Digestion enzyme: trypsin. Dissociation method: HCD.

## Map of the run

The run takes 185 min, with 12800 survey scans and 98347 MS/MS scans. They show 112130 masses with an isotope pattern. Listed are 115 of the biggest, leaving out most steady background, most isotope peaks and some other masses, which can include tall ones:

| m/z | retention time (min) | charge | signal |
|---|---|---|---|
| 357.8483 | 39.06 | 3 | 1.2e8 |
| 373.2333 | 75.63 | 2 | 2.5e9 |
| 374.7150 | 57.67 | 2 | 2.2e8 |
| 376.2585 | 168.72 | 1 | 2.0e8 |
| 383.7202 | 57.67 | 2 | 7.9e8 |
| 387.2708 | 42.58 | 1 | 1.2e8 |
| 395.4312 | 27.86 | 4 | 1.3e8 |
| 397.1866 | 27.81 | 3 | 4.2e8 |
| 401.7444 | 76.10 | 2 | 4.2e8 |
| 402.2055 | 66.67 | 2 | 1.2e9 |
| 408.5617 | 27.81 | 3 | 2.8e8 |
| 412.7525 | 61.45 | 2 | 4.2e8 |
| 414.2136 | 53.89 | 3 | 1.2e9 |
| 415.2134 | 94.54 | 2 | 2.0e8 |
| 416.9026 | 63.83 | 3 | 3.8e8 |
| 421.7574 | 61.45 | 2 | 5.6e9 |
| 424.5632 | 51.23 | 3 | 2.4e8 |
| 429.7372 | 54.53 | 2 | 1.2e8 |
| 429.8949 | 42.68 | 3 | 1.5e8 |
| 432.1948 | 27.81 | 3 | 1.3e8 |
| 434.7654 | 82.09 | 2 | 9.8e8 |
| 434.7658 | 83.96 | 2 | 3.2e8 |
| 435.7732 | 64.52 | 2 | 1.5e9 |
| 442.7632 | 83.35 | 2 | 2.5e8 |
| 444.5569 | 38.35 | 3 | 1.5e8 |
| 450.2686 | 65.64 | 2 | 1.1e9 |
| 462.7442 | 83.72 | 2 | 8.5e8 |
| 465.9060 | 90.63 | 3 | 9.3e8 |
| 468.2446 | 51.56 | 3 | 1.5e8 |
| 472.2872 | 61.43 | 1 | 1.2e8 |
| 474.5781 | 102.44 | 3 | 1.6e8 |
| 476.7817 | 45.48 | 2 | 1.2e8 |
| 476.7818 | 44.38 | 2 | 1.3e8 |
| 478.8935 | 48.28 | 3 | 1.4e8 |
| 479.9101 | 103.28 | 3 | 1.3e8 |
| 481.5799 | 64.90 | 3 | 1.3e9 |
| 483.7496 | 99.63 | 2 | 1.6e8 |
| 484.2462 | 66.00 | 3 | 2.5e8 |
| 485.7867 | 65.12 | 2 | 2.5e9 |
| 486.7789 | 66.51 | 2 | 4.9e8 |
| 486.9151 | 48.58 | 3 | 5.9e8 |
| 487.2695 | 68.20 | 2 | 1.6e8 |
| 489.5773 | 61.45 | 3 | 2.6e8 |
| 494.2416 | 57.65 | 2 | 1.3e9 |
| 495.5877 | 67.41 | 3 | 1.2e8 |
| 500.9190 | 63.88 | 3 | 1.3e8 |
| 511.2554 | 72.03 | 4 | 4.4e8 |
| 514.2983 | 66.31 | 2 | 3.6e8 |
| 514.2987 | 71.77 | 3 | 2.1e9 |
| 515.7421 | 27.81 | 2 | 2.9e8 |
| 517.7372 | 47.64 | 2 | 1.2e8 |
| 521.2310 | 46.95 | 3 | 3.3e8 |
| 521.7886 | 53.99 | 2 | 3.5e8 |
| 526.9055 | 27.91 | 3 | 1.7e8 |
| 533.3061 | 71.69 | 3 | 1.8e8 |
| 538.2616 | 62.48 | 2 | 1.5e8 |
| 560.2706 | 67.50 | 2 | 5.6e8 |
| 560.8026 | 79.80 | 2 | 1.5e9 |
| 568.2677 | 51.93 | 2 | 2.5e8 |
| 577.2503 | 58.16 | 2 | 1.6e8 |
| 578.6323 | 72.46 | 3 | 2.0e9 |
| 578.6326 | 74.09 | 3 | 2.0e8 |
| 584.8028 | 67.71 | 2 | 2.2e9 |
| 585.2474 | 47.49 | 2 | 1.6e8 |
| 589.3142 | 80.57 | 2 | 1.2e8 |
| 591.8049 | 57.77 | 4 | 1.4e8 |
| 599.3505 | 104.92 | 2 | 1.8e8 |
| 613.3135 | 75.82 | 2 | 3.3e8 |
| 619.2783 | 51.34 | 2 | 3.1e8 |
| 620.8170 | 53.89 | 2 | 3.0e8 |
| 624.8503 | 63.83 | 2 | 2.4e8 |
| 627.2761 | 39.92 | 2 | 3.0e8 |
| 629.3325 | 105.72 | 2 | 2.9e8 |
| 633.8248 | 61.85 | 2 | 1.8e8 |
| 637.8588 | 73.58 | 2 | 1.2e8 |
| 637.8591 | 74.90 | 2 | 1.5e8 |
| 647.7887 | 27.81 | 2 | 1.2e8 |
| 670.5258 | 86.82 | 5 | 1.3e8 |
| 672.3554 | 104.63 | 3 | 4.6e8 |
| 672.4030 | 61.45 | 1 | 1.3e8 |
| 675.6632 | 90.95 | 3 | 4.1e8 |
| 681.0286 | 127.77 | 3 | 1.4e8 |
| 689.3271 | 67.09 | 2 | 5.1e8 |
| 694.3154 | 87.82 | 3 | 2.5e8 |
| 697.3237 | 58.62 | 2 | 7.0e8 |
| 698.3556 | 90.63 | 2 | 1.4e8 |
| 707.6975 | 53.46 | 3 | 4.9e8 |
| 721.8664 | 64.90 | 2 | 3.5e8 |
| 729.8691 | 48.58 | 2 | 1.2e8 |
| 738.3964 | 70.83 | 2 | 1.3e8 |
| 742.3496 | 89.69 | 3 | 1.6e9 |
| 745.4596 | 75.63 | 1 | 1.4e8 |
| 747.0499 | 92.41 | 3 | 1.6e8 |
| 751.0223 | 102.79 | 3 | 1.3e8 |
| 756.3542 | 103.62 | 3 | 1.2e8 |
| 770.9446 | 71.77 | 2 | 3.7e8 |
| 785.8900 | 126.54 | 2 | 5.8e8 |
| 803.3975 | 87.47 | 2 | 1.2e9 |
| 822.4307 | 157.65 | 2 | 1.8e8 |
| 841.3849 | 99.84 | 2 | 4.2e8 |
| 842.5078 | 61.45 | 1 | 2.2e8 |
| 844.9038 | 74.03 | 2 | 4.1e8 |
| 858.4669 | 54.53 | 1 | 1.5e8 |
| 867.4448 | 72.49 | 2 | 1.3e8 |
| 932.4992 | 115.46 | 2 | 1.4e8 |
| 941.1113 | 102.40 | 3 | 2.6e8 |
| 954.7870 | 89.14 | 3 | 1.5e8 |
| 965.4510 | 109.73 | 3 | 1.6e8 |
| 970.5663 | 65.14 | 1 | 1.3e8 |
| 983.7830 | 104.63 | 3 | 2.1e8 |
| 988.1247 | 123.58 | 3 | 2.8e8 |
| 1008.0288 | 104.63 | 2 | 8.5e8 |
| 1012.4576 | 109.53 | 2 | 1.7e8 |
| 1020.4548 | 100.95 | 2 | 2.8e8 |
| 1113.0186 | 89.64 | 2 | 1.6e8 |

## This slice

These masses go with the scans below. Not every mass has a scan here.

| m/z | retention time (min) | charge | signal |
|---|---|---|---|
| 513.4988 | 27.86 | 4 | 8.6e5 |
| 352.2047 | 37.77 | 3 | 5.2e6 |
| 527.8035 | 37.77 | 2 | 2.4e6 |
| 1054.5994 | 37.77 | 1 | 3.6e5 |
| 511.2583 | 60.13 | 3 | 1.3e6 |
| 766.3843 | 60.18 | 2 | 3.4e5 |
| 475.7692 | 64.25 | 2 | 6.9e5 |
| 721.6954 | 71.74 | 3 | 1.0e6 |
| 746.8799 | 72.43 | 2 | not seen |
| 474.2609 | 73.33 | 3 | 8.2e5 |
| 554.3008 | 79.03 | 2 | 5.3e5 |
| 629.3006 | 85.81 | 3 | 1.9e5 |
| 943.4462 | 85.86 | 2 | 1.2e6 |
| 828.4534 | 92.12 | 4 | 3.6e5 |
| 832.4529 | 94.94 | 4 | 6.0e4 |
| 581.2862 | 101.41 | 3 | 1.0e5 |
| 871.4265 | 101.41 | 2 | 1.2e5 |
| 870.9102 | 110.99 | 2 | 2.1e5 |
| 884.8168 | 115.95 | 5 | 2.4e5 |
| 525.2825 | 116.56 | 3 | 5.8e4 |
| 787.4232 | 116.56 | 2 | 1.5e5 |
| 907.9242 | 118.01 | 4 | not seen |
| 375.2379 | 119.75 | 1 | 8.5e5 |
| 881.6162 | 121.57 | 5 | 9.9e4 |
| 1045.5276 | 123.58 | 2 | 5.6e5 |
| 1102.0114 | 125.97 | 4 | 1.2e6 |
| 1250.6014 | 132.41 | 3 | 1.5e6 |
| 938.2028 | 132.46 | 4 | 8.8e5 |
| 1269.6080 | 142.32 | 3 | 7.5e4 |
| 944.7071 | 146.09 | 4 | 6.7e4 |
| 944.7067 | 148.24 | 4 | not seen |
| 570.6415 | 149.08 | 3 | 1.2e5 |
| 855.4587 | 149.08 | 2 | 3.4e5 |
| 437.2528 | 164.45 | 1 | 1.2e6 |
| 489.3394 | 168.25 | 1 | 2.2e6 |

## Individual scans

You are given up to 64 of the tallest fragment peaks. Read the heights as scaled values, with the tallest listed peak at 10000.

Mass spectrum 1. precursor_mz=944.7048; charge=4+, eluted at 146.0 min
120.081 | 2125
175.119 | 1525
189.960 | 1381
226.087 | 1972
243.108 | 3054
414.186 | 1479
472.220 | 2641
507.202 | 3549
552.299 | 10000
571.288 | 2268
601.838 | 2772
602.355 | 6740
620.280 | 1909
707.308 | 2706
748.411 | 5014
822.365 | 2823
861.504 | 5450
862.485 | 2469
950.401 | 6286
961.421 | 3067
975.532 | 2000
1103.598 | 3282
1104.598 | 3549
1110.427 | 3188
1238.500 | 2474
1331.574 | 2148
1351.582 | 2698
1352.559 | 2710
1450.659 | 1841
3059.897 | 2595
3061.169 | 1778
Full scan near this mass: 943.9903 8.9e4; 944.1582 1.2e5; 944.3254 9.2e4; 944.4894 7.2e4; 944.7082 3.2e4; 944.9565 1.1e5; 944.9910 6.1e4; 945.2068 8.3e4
Likeliest peptide: (+26.02)-HLFQPVINQVVDFYQPTC(+57.02)IVLQC(+57.02)GADSLGC(+57.02)DR (confidence 90%)
Marked peaks: 120.081 (F immonium), 175.119 (y1), 243.108 (int. NQ), 472.220 (int. PTC(+57.02)I), 507.202 (y4), 552.299 (b4), 571.288 (int. PTC(+57.02)IV), 601.838 (b10++), 620.280 (y5), 707.308 (y6), 748.411 (b6), 861.504 (b7), 950.401 (y9), 961.421 (y17++), 975.532 (b8), 1103.598 (b9), 1104.598 (b9 iso1), 1110.427 (y10), 1238.500 (y11), 1351.582 (y12), 1450.659 (y13)

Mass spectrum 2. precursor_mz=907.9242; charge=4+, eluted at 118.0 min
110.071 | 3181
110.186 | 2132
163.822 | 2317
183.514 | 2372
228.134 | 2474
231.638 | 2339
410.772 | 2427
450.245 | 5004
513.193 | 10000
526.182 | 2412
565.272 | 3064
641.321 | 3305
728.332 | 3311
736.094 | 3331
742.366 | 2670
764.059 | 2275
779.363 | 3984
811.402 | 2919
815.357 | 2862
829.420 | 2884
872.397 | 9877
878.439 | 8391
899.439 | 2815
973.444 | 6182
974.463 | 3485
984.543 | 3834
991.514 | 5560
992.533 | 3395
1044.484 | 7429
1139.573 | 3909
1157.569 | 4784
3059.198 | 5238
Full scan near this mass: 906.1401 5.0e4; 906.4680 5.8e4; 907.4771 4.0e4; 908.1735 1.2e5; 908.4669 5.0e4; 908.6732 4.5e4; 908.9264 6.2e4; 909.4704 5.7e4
Likeliest peptide: EGGHDVPSNKDVTSLDWNSDGTLLAM(+15.99)GSYDGFAR picked at isotope +1 (confidence 50%)
Marked peaks: 110.071 (H immonium), 450.245 (y4), 565.272 (y5), 641.321 (int. PSNKDV), 728.332 (y6), 815.357 (y7), 872.397 (y8)

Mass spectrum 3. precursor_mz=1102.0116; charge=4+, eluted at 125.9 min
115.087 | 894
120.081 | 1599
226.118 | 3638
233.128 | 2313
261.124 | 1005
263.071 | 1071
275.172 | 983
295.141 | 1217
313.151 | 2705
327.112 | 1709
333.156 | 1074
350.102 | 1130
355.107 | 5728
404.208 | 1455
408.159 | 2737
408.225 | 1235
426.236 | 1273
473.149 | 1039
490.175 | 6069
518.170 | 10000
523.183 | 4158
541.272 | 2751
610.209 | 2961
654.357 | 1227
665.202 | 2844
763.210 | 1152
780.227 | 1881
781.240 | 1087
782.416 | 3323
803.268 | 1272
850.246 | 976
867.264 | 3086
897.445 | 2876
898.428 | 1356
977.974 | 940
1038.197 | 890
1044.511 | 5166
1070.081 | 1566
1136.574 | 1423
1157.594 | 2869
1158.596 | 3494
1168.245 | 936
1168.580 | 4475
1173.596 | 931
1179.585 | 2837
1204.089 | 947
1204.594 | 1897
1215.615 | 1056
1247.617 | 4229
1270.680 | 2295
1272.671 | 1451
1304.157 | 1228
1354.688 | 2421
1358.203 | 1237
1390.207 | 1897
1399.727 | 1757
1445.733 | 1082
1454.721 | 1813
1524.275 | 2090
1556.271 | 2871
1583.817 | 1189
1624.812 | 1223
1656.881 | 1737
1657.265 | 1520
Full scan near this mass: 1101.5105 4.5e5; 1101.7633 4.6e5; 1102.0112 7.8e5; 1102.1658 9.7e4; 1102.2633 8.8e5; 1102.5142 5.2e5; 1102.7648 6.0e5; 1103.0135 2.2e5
Likeliest peptide: C(+57.02)N(+0.98)PYMDSPQSIGFQATISAPHM(+15.99)HAYALELLFDQLHEGAK (confidence 35%) or C(+57.02)NPYMDSPQ(+0.98)SIGFQATISAPHM(+15.99)HAYALELLFDQLHEGAK (confidence 25%) or C(+57.02)NPYMDSPQSIGFQATISAPHM(+15.99)HAYALELLFDQLHEGAK picked at isotope +1 (confidence 15%) or C(+57.02)NPYMDSPQSIGFQ(+0.98)ATISAPHM(+15.99)HAYALELLFDQLHEGAK (confidence 10%)
Marked peaks for the first candidate: 120.081 (F immonium), 226.118 (int. PQ), 233.128 (int. PY-CO), 261.124 (int. PY), 275.172 (y3), 295.141 (int. SPQ-H2O), 313.151 (int. SPQ), 333.156 (int. GFQ), 355.107 (b3-H2O), 426.236 (int. PQSI), 518.170 (b4-H2O), 541.272 (y5), 654.357 (y6), 782.416 (y7), 897.445 (y8), 1044.511 (y9), 1136.574 (y20-CH4SO++), 1157.594 (y10), 1158.596 (y10 iso1), 1168.580 (y20++), 1179.585 (y32+++), 1204.089 (y21++), 1204.594 (y21++ iso1), 1215.615 (y22-CH4SO++), 1247.617 (y22++), 1270.680 (y11), 1304.157 (y23++), 1354.688 (y24++), 1358.203 (y25-CH4SO++), 1390.207 (y25++), 1399.727 (y12), 1524.275 (y28-CH4SO++), 1556.271 (y28++)

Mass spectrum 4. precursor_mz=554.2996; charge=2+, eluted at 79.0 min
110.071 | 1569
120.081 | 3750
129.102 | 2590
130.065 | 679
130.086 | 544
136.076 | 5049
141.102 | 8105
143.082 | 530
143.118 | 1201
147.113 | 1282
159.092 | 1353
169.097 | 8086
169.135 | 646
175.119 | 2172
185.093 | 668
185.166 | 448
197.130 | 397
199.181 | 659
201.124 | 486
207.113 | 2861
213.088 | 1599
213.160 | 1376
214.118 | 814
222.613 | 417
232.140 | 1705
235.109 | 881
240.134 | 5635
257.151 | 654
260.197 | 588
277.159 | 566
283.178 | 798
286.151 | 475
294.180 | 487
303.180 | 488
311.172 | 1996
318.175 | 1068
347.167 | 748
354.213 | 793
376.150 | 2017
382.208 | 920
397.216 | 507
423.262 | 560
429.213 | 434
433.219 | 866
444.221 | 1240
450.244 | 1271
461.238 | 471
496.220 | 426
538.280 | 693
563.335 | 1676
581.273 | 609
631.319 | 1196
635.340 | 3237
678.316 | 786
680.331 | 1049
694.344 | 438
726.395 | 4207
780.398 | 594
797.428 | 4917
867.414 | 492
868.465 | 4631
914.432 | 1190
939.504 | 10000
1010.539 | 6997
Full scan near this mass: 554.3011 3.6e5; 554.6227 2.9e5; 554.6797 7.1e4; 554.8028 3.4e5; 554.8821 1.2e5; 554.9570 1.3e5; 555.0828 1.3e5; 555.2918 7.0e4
Likeliest peptide: PAAAAYLFQR (confidence 99%)
Marked peaks: 120.081 (F immonium), 136.076 (Y immonium), 141.102 (a2), 143.082 (int. AA), 169.097 (b2), 175.119 (y1), 207.113 (int. AY-CO), 214.118 (int. AAA), 235.109 (int. AY), 240.134 (b3), 283.178 (a4), 286.151 (y2-NH3), 303.180 (y2), 311.172 (b4), 354.213 (a5), 382.208 (b5), 433.219 (y3-NH3), 450.244 (y3), 563.335 (y4), 726.395 (y5), 780.398 (y6-NH3), 797.428 (y6), 868.465 (y7), 939.504 (y8), 1010.539 (y9)

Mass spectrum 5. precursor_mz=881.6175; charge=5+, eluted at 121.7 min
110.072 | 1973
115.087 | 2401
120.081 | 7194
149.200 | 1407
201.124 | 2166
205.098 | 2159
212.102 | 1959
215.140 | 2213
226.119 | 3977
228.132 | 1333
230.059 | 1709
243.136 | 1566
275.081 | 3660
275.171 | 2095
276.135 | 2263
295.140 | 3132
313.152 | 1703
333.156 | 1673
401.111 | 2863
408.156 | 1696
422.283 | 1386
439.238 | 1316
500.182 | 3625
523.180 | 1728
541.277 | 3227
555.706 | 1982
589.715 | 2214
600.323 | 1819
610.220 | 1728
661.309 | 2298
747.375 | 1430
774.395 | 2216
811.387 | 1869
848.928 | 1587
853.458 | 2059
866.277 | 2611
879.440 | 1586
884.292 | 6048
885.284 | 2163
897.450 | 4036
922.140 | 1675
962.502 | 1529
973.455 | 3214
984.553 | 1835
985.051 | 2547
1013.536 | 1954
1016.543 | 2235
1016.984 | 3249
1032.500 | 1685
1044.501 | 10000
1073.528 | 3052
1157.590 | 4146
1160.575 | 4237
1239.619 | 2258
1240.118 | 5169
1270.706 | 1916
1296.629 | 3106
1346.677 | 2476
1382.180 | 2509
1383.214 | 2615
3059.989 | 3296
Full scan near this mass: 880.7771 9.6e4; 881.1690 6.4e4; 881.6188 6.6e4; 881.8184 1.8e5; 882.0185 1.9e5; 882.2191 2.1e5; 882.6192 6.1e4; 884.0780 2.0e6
Likeliest peptide: C(+57.02)NPYM(+15.99)DSPQSIGFQATISAPHMHAYALELLFDQLHEGAK (confidence 90%)
Marked peaks: 110.072 (H immonium), 120.081 (F immonium), 201.124 (y2-NH3), 275.081 (b2), 275.171 (y3), 295.140 (int. SPQ-H2O), 313.152 (int. SPQ), 333.156 (int. GFQ), 408.156 (int. PYM(+15.99)), 541.277 (y5), 610.220 (int. PYM(+15.99)DS), 866.277 (b7-H2O), 879.440 (y8-H2O), 884.292 (b7), 897.450 (y8), 1032.500 (y28+++), 1044.501 (y9), 1157.590 (y10), 1160.575 (y20++), 1239.619 (y22++), 1240.118 (y22++ iso1), 1346.677 (y24++), 1382.180 (y25++)

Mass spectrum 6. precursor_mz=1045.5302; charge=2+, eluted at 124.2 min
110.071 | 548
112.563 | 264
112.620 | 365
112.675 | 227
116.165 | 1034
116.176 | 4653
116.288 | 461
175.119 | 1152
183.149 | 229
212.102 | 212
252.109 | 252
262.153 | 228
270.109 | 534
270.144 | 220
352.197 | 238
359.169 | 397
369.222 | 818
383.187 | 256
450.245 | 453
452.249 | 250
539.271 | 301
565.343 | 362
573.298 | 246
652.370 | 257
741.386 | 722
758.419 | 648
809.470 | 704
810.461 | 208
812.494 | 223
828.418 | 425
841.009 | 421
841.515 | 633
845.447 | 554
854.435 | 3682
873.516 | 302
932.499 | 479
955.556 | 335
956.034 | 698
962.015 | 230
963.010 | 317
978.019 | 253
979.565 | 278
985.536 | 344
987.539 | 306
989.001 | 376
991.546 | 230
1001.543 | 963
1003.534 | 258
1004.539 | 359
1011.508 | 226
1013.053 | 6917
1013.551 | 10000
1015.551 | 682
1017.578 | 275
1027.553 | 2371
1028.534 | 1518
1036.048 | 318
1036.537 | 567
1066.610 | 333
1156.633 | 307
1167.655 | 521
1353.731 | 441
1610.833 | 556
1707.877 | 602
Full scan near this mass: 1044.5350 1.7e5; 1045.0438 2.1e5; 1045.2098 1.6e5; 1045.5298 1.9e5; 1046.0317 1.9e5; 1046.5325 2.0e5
Likeliest peptide: LPGDPPC(+57.02)WTSGLPFPVPPR (confidence 99%)
Marked peaks: 175.119 (y1), 183.149 (a2), 270.109 (int. PGD), 352.197 (y3-NH3), 369.222 (y3), 383.187 (b4), 565.343 (y5), 809.470 (y7), 845.447 (y15-H2O++), 854.435 (y15++), 979.565 (y9), 989.001 (y18++), 1036.537 (prec-H2O++), 1066.610 (y10), 1167.655 (y11), 1353.731 (y12), 1610.833 (y14), 1707.877 (y15)

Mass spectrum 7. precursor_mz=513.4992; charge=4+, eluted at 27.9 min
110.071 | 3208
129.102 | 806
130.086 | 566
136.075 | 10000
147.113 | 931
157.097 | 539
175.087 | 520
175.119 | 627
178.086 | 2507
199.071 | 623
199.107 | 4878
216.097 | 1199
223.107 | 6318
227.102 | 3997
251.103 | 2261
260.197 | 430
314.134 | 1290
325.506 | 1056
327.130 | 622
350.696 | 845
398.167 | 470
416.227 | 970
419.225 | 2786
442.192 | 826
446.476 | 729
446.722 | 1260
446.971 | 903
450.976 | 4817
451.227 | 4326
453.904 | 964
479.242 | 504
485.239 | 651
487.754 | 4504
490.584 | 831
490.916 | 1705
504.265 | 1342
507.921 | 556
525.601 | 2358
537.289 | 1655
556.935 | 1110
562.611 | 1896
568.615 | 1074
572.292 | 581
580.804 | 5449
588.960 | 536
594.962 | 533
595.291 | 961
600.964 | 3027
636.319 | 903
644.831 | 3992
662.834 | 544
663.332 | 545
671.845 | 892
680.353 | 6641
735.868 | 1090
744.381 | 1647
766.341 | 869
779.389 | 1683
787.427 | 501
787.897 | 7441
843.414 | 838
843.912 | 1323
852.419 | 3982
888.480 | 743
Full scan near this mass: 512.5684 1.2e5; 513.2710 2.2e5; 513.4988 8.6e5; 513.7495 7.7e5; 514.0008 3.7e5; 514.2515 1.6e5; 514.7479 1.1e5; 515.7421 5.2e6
Likeliest peptide: YSPESQAQSVHHQRPGSR (confidence 99%)
Marked peaks: 110.071 (H immonium), 136.075 (Y immonium), 175.119 (y1), 199.107 (int. PE-CO), 216.097 (int. SQ), 223.107 (a2), 227.102 (int. PE), 251.103 (b2), 314.134 (int. SPE), 325.506 (y8+++), 350.696 (y6++), 416.227 (y4), 419.225 (y7++), 442.192 (int. PESQ), 450.976 (y16++++), 451.227 (y16++++ iso1), 453.904 (y12+++), 479.242 (y8-NH3++), 487.754 (y8++), 525.601 (y14+++), 537.289 (y9++), 568.615 (y15+++), 572.292 (y10-NH3++), 580.804 (y10++), 600.964 (y16+++), 636.319 (y11-NH3++), 644.831 (y11++), 671.845 (y12-NH3++), 680.353 (y12++), 735.868 (y13-NH3++), 744.381 (y13++), 779.389 (y14-NH3++), 787.897 (y14++), 843.414 (y15-H2O++), 843.912 (y15-NH3++), 852.419 (y15++)

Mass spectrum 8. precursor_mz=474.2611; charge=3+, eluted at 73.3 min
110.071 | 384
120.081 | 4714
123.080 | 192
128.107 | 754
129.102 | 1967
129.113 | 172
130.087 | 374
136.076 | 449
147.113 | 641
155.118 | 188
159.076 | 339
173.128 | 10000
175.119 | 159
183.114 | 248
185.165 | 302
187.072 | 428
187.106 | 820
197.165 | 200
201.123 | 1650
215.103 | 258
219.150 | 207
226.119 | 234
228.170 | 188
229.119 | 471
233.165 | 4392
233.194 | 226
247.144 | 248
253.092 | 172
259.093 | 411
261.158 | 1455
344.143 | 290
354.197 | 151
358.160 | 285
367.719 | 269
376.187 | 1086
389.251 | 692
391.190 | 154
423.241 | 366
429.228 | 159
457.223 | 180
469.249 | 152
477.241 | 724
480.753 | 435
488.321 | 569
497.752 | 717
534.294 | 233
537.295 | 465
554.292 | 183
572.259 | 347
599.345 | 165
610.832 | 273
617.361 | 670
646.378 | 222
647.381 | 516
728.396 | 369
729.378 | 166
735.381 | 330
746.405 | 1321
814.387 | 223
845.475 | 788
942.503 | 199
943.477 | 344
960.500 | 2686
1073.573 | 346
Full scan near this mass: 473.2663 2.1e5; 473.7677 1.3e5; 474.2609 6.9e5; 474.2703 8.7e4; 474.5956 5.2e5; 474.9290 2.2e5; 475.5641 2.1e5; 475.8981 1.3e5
Likeliest peptide: TVFIDVEEVKNK (confidence 99%)
Marked peaks: 120.081 (F immonium), 129.102 (y1-H2O), 130.087 (y1-NH3), 147.113 (y1), 173.128 (a2), 183.114 (b2-H2O), 187.106 (int. DV-CO), 201.123 (b2), 215.103 (int. DV), 219.150 (int. VF-CO), 228.170 (int. VK), 229.119 (int. ID), 247.144 (int. VF), 259.093 (int. EE), 261.158 (y2), 344.143 (int. DVE), 358.160 (int. VEE), 376.187 (int. FID), 389.251 (y3), 423.241 (y7++), 480.753 (y8++), 488.321 (y4), 537.295 (y9++), 599.345 (y5-H2O), 610.832 (y10++), 617.361 (y5), 728.396 (y6-H2O), 729.378 (y6-NH3), 746.405 (y6), 845.475 (y7), 943.477 (y8-NH3), 960.500 (y8), 1073.573 (y9)

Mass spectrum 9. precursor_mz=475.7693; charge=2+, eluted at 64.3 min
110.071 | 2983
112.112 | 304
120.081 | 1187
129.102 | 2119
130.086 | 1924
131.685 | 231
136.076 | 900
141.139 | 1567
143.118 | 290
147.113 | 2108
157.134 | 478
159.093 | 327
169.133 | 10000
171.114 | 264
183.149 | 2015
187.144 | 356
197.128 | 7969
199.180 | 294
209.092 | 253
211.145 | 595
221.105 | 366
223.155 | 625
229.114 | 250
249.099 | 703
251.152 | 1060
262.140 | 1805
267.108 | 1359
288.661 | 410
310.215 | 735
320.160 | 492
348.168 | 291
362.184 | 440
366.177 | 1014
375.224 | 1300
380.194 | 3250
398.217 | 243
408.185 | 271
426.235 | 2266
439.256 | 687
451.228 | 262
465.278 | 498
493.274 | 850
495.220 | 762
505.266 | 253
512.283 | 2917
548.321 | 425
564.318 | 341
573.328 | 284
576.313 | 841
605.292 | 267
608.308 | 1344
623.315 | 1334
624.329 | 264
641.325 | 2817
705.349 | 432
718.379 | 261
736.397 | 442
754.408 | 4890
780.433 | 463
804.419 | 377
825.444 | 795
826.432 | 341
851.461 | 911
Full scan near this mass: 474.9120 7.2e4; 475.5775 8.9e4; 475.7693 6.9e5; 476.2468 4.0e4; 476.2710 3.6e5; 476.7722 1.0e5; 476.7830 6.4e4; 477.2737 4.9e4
Likeliest peptide: (+26.02)-VAIEHLDK (confidence 65%)
Marked peaks: 110.071 (H immonium), 129.102 (y1-H2O), 130.086 (y1-NH3), 147.113 (y1), 169.133 (a2), 197.128 (b2), 223.155 (int. HL-CO), 249.099 (int. EH-H2O), 251.152 (int. HL), 262.140 (y2), 267.108 (int. EH), 288.661 (b5++), 310.215 (b3), 362.184 (int. IEH-H2O), 366.177 (int. HLD), 375.224 (y3), 380.194 (int. IEH), 439.256 (b4), 451.228 (int. AIEH), 493.274 (int. IEHL), 495.220 (int. EHLD), 512.283 (y4), 548.321 (a5), 576.313 (b5), 623.315 (y5-H2O), 641.325 (y5), 736.397 (y6-H2O), 754.408 (y6), 804.419 (b7), 825.444 (y7)

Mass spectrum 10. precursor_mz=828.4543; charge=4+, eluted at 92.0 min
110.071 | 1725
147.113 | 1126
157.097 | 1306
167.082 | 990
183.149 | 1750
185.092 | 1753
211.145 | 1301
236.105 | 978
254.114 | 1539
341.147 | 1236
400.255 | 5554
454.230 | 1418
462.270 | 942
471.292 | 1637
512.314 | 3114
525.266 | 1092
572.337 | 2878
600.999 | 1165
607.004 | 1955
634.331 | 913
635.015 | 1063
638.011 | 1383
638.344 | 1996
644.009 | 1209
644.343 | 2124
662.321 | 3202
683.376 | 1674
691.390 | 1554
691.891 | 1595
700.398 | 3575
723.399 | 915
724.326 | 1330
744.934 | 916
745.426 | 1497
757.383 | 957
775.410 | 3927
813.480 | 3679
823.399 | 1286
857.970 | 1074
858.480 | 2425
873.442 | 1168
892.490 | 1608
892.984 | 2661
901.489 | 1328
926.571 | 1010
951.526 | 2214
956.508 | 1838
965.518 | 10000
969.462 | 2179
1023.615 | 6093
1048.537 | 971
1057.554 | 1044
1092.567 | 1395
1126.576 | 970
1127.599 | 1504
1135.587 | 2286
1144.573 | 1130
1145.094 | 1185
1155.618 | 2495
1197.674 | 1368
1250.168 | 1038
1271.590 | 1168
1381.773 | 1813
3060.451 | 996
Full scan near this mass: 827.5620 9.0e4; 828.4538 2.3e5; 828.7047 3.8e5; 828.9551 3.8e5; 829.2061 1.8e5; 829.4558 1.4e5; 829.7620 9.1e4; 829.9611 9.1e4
Likeliest peptide: (+26.02)-LGGEAAHLPHLRPLPESQPSSSPLLQTAPGVK (confidence 80%)
Marked peaks: 110.071 (H immonium), 147.113 (y1), 157.097 (int. GV), 167.082 (int. PS-H2O), 183.149 (int. LP-CO), 185.092 (int. PS), 211.145 (int. LP), 400.255 (y4), 454.230 (b5), 471.292 (y5), 512.314 (y10++), 525.266 (b6), 572.337 (y6), 634.331 (a7), 644.009 (b18+++), 644.343 (b18+++ iso1), 662.321 (b7), 683.376 (y7-NH3), 691.390 (y14++), 691.891 (y14++ iso1), 700.398 (y7), 744.934 (b14++), 775.410 (b8), 813.480 (y8), 857.970 (b16++), 892.490 (b17-H2O++), 892.984 (b17-NH3++), 901.489 (b17++), 926.571 (y9), 956.508 (b18-H2O++), 965.518 (b18++), 1023.615 (y10), 1048.537 (b20-H2O++), 1057.554 (b20++), 1092.567 (b21-NH3++), 1135.587 (b22-H2O++), 1144.573 (b22++), 1197.674 (y12), 1381.773 (y14)

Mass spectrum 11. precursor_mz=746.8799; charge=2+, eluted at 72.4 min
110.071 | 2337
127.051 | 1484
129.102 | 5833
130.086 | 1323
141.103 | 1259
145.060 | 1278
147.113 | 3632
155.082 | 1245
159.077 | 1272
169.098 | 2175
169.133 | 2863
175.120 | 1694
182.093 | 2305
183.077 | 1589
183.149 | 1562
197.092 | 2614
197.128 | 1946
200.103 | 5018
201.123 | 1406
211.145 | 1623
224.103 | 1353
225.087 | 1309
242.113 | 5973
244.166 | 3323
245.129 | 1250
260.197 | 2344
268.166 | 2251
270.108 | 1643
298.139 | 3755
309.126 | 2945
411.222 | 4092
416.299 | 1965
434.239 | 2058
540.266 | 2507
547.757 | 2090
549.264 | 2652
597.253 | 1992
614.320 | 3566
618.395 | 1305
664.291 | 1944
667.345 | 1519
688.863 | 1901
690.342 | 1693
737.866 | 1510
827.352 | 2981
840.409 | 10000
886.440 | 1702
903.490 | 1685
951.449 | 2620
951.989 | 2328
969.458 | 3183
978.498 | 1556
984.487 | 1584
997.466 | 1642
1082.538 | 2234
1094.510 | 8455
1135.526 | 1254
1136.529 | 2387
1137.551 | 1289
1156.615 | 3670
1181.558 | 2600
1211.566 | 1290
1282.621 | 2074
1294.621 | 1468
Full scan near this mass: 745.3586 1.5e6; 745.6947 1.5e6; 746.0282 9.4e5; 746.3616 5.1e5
Likeliest peptide: LPAELEPEPSGEPK (confidence 99%)
Marked peaks: 129.102 (y1-H2O), 130.086 (y1-NH3), 147.113 (y1), 183.149 (a2), 211.145 (b2), 224.103 (int. PSG-H2O), 242.113 (int. PSG), 244.166 (y2), 298.139 (int. PAE), 411.222 (b4), 540.266 (int. PAELE), 597.253 (int. PEPSGE), 614.320 (y6), 690.342 (y13++), 737.866 (prec-H2O++), 840.409 (y8), 951.449 (y9-H2O), 969.458 (y9), 1082.538 (y10), 1211.566 (y11), 1282.621 (y12)

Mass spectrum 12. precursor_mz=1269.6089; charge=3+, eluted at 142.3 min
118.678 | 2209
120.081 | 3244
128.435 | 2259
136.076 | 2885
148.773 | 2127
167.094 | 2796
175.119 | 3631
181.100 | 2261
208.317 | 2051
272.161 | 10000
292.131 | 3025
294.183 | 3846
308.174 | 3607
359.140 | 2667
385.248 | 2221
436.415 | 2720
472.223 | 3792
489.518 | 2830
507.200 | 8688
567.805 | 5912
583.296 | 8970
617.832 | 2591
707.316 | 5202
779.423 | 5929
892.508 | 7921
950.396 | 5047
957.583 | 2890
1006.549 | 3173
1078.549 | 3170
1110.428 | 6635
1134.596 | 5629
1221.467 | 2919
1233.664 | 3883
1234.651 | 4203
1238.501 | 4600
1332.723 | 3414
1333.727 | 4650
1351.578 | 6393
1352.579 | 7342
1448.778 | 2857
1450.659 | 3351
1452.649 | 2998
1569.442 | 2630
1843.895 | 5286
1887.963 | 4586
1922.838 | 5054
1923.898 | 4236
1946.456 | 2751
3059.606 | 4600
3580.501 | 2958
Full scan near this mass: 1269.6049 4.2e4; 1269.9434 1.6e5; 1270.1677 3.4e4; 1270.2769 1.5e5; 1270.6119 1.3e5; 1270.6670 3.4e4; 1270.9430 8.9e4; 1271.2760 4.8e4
Against scan 1, this peptide measures about 31.01 Da heavier. Recurring here: scan 1's y1, y4, y6, y9, y10, y11, y12 and y13. Shifted by that mass: scan 1's b6 to 779.423, b7 to 892.508, b8 to 1006.549, b9 to 1134.596.
Likeliest peptide: (+57.02)-HLFQPVINQVVDFYQPTC(+57.02)IVLQC(+57.02)GADSLGC(+57.02)DR (confidence 65%) or H(+57.02)LFQPVINQVVDFYQPTC(+57.02)IVLQC(+57.02)GADSLGC(+57.02)DR (confidence 10%)
Marked peaks for the first candidate: 120.081 (F immonium), 136.076 (Y immonium), 167.094 (a1), 175.119 (y1), 292.131 (int. YQ), 308.174 (b2), 359.140 (int. PTC(+57.02)), 472.223 (int. PTC(+57.02)I), 507.200 (y4), 567.805 (b9++), 583.296 (b4), 707.316 (y6), 779.423 (b6), 892.508 (b7), 950.396 (y9), 1006.549 (b8), 1110.428 (y10), 1134.596 (b9), 1221.467 (y11-NH3), 1233.664 (b10), 1238.501 (y11), 1332.723 (b11), 1333.727 (b11 iso1), 1351.578 (y12), 1352.579 (y12 iso1), 1450.659 (y13)

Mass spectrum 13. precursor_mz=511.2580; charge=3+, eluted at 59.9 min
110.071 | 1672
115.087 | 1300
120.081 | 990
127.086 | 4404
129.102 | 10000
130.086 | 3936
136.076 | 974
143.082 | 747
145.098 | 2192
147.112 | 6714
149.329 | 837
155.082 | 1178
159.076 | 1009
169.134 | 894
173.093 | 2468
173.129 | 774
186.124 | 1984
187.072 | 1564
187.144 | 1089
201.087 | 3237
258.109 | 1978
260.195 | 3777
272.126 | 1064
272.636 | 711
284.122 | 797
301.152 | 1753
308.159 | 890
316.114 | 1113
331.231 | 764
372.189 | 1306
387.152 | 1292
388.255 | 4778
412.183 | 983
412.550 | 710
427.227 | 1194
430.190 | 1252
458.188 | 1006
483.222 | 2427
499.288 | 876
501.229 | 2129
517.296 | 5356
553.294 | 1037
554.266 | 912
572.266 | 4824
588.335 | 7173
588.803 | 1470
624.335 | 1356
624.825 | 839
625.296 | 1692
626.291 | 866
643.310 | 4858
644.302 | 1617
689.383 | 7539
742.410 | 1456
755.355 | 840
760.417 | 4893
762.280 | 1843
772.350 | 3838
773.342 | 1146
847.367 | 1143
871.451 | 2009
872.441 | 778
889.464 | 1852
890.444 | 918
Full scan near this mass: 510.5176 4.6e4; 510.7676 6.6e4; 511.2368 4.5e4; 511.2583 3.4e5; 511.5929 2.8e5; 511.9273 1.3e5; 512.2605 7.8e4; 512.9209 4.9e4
Likeliest peptide: GKDAEAAEATAEGALK (confidence 99%)
Marked peaks: 115.087 (int. AA-CO), 129.102 (y1-H2O), 130.086 (y1-NH3), 143.082 (int. AA), 145.098 (int. AT-CO), 147.112 (y1), 155.082 (int. AT-H2O), 159.076 (int. DA-CO), 173.093 (int. AT), 186.124 (b2), 187.072 (int. DA), 201.087 (int. AE), 258.109 (int. AEG), 260.195 (y2), 272.126 (int. AEA), 284.122 (b3-NH3), 301.152 (b3), 316.114 (int. DAE), 331.231 (y3), 372.189 (b4), 387.152 (int. DAEA), 388.255 (y4), 483.222 (b5-H2O), 499.288 (y5-H2O), 501.229 (b5), 517.296 (y5), 554.266 (b6-H2O), 572.266 (b6), 588.335 (y6), 625.296 (b7-H2O), 643.310 (b7), 689.383 (y7), 742.410 (y8-H2O), 760.417 (y8), 772.350 (b8), 871.451 (y9-H2O), 872.441 (y9-NH3), 889.464 (y9)

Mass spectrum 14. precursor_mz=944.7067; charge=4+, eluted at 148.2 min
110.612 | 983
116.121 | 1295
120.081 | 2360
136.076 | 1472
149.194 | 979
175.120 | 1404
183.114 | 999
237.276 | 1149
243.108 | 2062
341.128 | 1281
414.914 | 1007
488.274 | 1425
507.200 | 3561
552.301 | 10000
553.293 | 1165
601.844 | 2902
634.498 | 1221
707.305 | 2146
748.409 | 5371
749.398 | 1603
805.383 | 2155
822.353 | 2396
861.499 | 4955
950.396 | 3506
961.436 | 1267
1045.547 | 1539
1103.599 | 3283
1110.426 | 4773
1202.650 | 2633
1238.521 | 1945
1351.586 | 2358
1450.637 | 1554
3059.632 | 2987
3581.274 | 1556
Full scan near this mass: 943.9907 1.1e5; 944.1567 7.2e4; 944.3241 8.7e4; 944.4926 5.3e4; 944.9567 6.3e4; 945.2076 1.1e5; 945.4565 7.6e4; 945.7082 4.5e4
Likeliest peptide: (+26.02)-HLFQPVINQVVDFYQPTC(+57.02)IVLQC(+57.02)GADSLGC(+57.02)DR (confidence 35%)
Marked peaks: 120.081 (F immonium), 136.076 (Y immonium), 175.120 (y1), 243.108 (int. NQ), 488.274 (b8++), 507.200 (y4), 552.301 (b4), 601.844 (b10++), 707.305 (y6), 748.409 (b6), 822.353 (y7), 861.499 (b7), 950.396 (y9), 961.436 (y17++), 1103.599 (b9), 1110.426 (y10), 1202.650 (b10), 1351.586 (y12), 1450.637 (y13)

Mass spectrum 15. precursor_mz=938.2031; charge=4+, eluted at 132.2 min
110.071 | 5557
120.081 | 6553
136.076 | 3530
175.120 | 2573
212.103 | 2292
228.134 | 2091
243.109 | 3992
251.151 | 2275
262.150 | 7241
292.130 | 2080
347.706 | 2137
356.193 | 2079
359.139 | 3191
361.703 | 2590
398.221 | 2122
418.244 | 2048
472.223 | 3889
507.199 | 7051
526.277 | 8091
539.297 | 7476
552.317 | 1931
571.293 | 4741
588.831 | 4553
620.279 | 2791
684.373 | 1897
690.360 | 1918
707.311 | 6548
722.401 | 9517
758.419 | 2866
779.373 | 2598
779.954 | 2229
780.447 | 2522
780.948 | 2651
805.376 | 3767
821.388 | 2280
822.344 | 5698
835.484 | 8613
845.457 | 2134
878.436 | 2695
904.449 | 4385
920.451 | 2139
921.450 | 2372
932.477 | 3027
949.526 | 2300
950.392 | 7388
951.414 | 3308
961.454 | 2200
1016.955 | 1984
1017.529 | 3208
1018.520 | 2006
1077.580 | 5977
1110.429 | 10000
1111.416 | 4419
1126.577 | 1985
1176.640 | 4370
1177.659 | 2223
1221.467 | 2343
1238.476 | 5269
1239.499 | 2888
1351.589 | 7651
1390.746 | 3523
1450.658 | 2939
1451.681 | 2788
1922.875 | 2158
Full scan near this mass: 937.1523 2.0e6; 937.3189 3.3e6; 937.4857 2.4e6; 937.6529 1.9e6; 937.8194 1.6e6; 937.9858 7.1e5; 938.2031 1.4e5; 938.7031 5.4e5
Against scan 1, the neutral mass is about 26.01 Da lighter. Recurring here: scan 1's y4, y5, y6, y9, y10, y11, y12 and y13. Shifted by that mass, divided by the ion's charge: that scan's b6 to 722.401, b7 to 835.484, b8 to 949.526, b9 to 1077.580, b10++ to 588.831.
Likeliest peptide: HLFQPVINQVVDFYQPTC(+57.02)IVLQC(+57.02)GADSLGC(+57.02)DR (confidence 99%)
Marked peaks: 110.071 (H immonium), 120.081 (F immonium), 136.076 (Y immonium), 175.120 (y1), 228.134 (int. IN), 243.109 (int. NQ), 251.151 (b2), 292.130 (int. YQ), 356.193 (int. INQ), 359.139 (int. PTC(+57.02)), 361.703 (b6++), 398.221 (b3), 418.244 (b7++), 472.223 (int. PTC(+57.02)I), 507.199 (y4), 526.277 (b4), 539.297 (b9++), 552.317 (int. PVINQ), 571.293 (int. PTC(+57.02)IV), 588.831 (b10++), 620.279 (y5), 684.373 (int. PTC(+57.02)IVL), 707.311 (y6), 722.401 (b6), 822.344 (y7), 835.484 (b7), 949.526 (b8), 950.392 (y9), 1016.955 (y18-NH3++), 1077.580 (b9), 1110.429 (y10), 1176.640 (b10), 1221.467 (y11-NH3), 1238.476 (y11), 1351.589 (y12), 1390.746 (b12), 1450.658 (y13)

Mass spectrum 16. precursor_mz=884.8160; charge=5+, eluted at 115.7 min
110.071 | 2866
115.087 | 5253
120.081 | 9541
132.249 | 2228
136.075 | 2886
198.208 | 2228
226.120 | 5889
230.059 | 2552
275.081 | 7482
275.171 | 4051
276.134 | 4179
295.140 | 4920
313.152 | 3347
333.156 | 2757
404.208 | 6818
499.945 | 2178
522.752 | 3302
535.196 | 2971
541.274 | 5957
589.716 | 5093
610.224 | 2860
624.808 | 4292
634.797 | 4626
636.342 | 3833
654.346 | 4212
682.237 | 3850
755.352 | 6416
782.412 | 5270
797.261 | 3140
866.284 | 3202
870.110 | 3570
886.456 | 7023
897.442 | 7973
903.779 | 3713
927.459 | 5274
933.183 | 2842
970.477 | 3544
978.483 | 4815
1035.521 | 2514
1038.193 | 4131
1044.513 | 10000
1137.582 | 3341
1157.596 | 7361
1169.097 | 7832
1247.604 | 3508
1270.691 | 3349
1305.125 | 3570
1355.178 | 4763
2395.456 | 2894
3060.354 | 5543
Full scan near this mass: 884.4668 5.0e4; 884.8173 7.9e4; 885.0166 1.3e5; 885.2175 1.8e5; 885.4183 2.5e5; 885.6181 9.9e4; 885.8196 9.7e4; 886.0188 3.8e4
Compared with scan 5, this peptide measures about 15.99 Da heavier. Recurring here: that scan's b2, y3, y5, y8, y9 and y10. Moved by the same mass, divided by the ion's charge: that scan's y22++ to 1247.604.
Likeliest peptide: C(+57.02)NPYM(+15.99)DSPQSIGFQATISAPHM(+15.99)HAYALELLFDQLHEGAK (confidence 90%)
Marked peaks: 110.071 (H immonium), 120.081 (F immonium), 136.075 (Y immonium), 226.120 (int. PQ), 275.081 (b2), 275.171 (y3), 276.134 (int. FQ), 295.140 (int. SPQ-H2O), 313.152 (int. SPQ), 333.156 (int. GFQ), 404.208 (y4), 522.752 (y9++), 535.196 (b4), 541.274 (y5), 636.342 (y6-H2O), 654.346 (y6), 682.237 (b5), 782.412 (y7), 797.261 (b6), 866.284 (b7-H2O), 897.442 (y8), 1044.513 (y9), 1157.596 (y10), 1247.604 (y22++), 1270.691 (y11)

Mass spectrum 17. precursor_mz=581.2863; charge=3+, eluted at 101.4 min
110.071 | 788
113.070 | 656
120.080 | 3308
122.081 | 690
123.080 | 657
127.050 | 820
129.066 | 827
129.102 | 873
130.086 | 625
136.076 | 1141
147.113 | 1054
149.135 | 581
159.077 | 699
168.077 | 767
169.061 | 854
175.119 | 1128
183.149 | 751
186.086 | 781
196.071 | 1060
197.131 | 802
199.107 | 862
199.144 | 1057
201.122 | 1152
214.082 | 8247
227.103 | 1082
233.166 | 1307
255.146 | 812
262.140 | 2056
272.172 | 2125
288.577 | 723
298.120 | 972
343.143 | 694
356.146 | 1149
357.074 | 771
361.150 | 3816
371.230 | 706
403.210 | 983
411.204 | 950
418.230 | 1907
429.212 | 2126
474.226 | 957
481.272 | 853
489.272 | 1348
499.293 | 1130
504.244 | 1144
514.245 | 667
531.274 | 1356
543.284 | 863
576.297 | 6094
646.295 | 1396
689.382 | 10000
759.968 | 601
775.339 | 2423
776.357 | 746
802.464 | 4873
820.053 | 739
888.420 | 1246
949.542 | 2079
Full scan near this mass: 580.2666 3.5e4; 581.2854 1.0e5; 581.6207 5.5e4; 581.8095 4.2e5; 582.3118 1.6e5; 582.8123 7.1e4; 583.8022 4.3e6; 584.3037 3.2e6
Likeliest peptide: QGSLLPEELEDQMPR (confidence 99%)
Marked peaks: 168.077 (b2-H2O), 169.061 (b2-NH3), 175.119 (y1), 186.086 (b2), 255.146 (y2-NH3), 272.172 (y2), 403.210 (y3), 481.272 (b5-H2O), 499.293 (b5), 514.245 (y4-NH3), 531.274 (y4), 646.295 (y5), 775.339 (y6), 888.420 (y7)

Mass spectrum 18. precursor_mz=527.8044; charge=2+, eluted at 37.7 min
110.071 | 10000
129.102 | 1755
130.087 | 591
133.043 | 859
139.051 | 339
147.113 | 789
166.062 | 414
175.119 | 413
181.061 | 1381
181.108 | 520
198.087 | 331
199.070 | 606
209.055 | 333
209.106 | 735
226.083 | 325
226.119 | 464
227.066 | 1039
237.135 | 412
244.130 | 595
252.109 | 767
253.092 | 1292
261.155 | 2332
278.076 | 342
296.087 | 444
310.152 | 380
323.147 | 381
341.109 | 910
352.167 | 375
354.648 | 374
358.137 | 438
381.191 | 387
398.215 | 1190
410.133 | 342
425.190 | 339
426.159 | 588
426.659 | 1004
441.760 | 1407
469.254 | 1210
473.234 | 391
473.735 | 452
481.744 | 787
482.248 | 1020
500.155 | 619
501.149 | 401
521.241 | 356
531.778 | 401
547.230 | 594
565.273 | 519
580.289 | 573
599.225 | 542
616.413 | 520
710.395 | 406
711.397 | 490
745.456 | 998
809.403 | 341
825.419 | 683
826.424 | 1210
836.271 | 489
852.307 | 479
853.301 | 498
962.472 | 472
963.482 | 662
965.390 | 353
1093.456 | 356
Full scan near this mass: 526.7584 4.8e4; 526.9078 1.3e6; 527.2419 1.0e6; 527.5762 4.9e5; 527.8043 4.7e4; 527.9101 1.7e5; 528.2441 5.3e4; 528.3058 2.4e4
Likeliest peptide: TAHEISLKR (confidence 95%)
Marked peaks: 110.071 (H immonium), 175.119 (y1), 310.152 (b3), 441.760 (y7++), 616.413 (y5), 745.456 (y6)

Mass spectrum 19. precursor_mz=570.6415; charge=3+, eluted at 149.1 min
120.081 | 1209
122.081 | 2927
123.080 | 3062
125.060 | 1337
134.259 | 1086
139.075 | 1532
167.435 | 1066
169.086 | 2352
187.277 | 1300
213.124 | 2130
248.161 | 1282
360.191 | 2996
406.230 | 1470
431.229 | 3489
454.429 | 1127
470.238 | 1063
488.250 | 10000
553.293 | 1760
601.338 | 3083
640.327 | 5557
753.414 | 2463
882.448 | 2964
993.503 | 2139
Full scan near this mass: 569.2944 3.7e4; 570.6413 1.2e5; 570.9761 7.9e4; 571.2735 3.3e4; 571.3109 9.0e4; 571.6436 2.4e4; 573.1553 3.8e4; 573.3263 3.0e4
Likeliest peptide: (+42.01)-LGFAGLVQEISFGTTK (confidence 90%)
Marked peaks: 120.081 (F immonium), 213.124 (b2), 248.161 (y2), 360.191 (b3), 406.230 (y4), 431.229 (b4), 470.238 (b5-H2O), 488.250 (b5), 553.293 (y5), 601.338 (b6), 640.327 (y6), 753.414 (y7), 882.448 (y8)

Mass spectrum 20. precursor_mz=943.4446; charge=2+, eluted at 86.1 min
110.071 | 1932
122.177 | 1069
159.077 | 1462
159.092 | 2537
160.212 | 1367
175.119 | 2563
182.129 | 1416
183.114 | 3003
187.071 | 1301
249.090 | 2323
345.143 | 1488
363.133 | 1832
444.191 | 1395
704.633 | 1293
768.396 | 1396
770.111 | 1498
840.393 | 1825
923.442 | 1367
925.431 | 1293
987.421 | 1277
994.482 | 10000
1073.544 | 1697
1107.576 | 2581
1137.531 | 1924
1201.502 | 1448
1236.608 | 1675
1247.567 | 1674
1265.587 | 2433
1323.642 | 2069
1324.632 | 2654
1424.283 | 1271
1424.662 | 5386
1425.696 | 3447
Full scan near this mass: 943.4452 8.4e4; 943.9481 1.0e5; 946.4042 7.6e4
Likeliest peptide: M(+15.99)TGGVTSELPETEYSLR (confidence 99%)
Marked peaks: 175.119 (y1), 249.090 (b2), 363.133 (b4), 444.191 (b5-H2O), 768.396 (y6), 994.482 (y8), 1107.576 (y9), 1236.608 (y10), 1323.642 (y11)

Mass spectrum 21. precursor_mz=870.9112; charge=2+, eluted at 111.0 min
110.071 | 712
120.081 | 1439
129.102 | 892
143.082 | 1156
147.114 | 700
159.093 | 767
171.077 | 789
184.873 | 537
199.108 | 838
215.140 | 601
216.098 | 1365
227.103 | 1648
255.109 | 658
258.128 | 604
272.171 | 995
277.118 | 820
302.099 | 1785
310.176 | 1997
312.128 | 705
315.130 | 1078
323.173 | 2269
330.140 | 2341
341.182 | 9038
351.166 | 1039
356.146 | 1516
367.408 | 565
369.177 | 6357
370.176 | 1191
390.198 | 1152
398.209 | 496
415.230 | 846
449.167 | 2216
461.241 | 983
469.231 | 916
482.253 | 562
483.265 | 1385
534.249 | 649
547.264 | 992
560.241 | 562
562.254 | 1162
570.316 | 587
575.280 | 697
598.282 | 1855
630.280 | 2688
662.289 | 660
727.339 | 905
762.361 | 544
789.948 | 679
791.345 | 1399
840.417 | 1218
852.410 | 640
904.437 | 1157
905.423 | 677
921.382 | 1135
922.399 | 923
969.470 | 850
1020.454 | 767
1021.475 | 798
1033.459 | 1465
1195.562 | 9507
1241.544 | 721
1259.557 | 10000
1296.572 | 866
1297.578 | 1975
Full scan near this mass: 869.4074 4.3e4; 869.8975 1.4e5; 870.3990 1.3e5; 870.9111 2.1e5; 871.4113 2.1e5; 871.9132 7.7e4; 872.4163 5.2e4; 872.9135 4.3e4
Likeliest peptide: (-17.03)-QGSLLPEELEDQM(+15.99)PR (confidence 99%)
Marked peaks: 272.171 (y2), 341.182 (a4), 351.166 (b4-H2O), 356.146 (int. PEE), 369.177 (b4), 469.231 (int. LPEE), 482.253 (b5), 483.265 (y4-CH4SO), 547.264 (y4), 598.282 (y10-CH4SO++), 630.280 (y10++), 662.289 (y5), 727.339 (y6-CH4SO), 791.345 (y6), 840.417 (y7-CH4SO), 1033.459 (y8), 1195.562 (y10-CH4SO), 1241.544 (y10-H2O), 1259.557 (y10)

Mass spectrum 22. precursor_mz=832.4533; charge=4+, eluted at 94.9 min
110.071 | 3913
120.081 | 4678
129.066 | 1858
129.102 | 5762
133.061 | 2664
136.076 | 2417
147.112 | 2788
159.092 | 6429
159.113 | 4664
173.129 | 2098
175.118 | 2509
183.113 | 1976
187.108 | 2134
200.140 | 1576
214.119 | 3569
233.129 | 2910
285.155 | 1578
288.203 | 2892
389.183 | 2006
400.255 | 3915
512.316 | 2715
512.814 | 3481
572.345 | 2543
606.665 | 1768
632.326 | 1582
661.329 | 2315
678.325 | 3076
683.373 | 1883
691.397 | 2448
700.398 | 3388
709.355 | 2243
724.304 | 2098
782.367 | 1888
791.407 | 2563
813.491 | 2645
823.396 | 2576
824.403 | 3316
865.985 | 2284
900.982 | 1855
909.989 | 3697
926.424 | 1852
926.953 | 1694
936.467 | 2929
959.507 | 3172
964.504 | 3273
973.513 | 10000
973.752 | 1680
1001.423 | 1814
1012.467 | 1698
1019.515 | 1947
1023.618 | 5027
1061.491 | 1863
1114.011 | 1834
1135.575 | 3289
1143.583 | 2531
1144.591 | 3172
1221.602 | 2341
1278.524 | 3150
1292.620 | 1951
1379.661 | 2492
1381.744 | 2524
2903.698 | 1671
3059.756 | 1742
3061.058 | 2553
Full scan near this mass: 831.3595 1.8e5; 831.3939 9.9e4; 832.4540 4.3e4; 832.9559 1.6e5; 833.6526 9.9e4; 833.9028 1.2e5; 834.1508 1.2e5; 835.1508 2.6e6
Likeliest peptide: no reliable match

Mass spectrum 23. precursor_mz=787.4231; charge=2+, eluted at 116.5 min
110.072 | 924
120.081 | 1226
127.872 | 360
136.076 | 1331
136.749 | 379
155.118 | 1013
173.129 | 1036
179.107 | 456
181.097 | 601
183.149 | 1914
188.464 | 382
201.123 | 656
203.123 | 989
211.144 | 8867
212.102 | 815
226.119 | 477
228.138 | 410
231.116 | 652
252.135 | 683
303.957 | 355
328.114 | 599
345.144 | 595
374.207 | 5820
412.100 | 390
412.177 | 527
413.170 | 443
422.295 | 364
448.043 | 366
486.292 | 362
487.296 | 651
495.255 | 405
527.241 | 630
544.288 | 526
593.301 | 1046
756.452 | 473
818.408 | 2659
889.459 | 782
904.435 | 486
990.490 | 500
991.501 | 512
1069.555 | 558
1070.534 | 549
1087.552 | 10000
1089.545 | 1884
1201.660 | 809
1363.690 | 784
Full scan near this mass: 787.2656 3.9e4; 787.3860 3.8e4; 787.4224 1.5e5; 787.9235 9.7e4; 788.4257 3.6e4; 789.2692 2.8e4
Likeliest peptide: (+26.02)-LAYLPTAPQPFSSR (confidence 85%)
Marked peaks: 120.081 (F immonium), 136.076 (Y immonium), 183.149 (a2), 211.144 (b2), 226.119 (int. PQ), 374.207 (b3), 487.296 (b4), 495.255 (int. PTAPQ), 544.288 (y10++), 593.301 (y5), 818.408 (y7), 889.459 (y8), 990.490 (y9), 991.501 (y9 iso1), 1069.555 (y10-H2O), 1070.534 (y10-NH3), 1087.552 (y10), 1363.690 (y12)

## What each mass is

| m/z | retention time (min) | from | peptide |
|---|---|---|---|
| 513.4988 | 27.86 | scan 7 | YSPESQAQSVHHQRPGSR |
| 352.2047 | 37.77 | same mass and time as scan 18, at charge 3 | TAHEISLKR |
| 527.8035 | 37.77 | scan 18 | TAHEISLKR |
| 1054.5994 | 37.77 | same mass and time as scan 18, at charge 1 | TAHEISLKR |
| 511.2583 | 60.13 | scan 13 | GKDAEAAEATAEGALK |
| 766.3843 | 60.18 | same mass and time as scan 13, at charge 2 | GKDAEAAEATAEGALK |
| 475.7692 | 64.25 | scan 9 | (+26.02)-VAIEHLDK (uncertain) |
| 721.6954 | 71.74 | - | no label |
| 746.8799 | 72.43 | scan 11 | LPAELEPEPSGEPK |
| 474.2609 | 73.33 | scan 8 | TVFIDVEEVKNK |
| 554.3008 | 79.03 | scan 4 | PAAAAYLFQR |
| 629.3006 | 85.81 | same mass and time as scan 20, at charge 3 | M(+15.99)TGGVTSELPETEYSLR |
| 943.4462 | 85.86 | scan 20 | M(+15.99)TGGVTSELPETEYSLR |
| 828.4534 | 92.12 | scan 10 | (+26.02)-LGGEAAHLPHLRPLPESQPSSSPLLQTAPGVK (uncertain) |
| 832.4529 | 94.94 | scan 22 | no label |
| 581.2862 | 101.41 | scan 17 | QGSLLPEELEDQMPR |
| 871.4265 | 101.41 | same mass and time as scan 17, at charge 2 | QGSLLPEELEDQMPR |
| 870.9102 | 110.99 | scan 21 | (-17.03)-QGSLLPEELEDQM(+15.99)PR |
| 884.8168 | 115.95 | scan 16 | C(+57.02)NPYM(+15.99)DSPQSIGFQATISAPHM(+15.99)HAYALELLFDQLHEGAK |
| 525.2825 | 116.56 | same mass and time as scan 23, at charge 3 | (+26.02)-LAYLPTAPQPFSSR |
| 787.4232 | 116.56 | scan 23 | (+26.02)-LAYLPTAPQPFSSR |
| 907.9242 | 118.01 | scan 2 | EGGHDVPSNKDVTSLDWNSDGTLLAM(+15.99)GSYDGFAR picked at isotope +1 (only a guess) |
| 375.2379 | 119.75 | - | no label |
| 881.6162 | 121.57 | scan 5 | C(+57.02)NPYM(+15.99)DSPQSIGFQATISAPHMHAYALELLFDQLHEGAK |
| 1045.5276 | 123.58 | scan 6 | LPGDPPC(+57.02)WTSGLPFPVPPR |
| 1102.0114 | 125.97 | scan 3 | C(+57.02)N(+0.98)PYMDSPQSIGFQATISAPHM(+15.99)HAYALELLFDQLHEGAK (uncertain) |
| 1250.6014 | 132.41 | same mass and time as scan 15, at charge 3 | HLFQPVINQVVDFYQPTC(+57.02)IVLQC(+57.02)GADSLGC(+57.02)DR |
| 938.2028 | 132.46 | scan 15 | HLFQPVINQVVDFYQPTC(+57.02)IVLQC(+57.02)GADSLGC(+57.02)DR |
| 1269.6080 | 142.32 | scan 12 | (+57.02)-HLFQPVINQVVDFYQPTC(+57.02)IVLQC(+57.02)GADSLGC(+57.02)DR (uncertain) |
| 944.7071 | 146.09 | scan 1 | (+26.02)-HLFQPVINQVVDFYQPTC(+57.02)IVLQC(+57.02)GADSLGC(+57.02)DR |
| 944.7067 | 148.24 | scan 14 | (+26.02)-HLFQPVINQVVDFYQPTC(+57.02)IVLQC(+57.02)GADSLGC(+57.02)DR (only a guess) |
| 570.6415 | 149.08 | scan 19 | (+42.01)-LGFAGLVQEISFGTTK |
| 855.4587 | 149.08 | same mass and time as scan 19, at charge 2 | (+42.01)-LGFAGLVQEISFGTTK |
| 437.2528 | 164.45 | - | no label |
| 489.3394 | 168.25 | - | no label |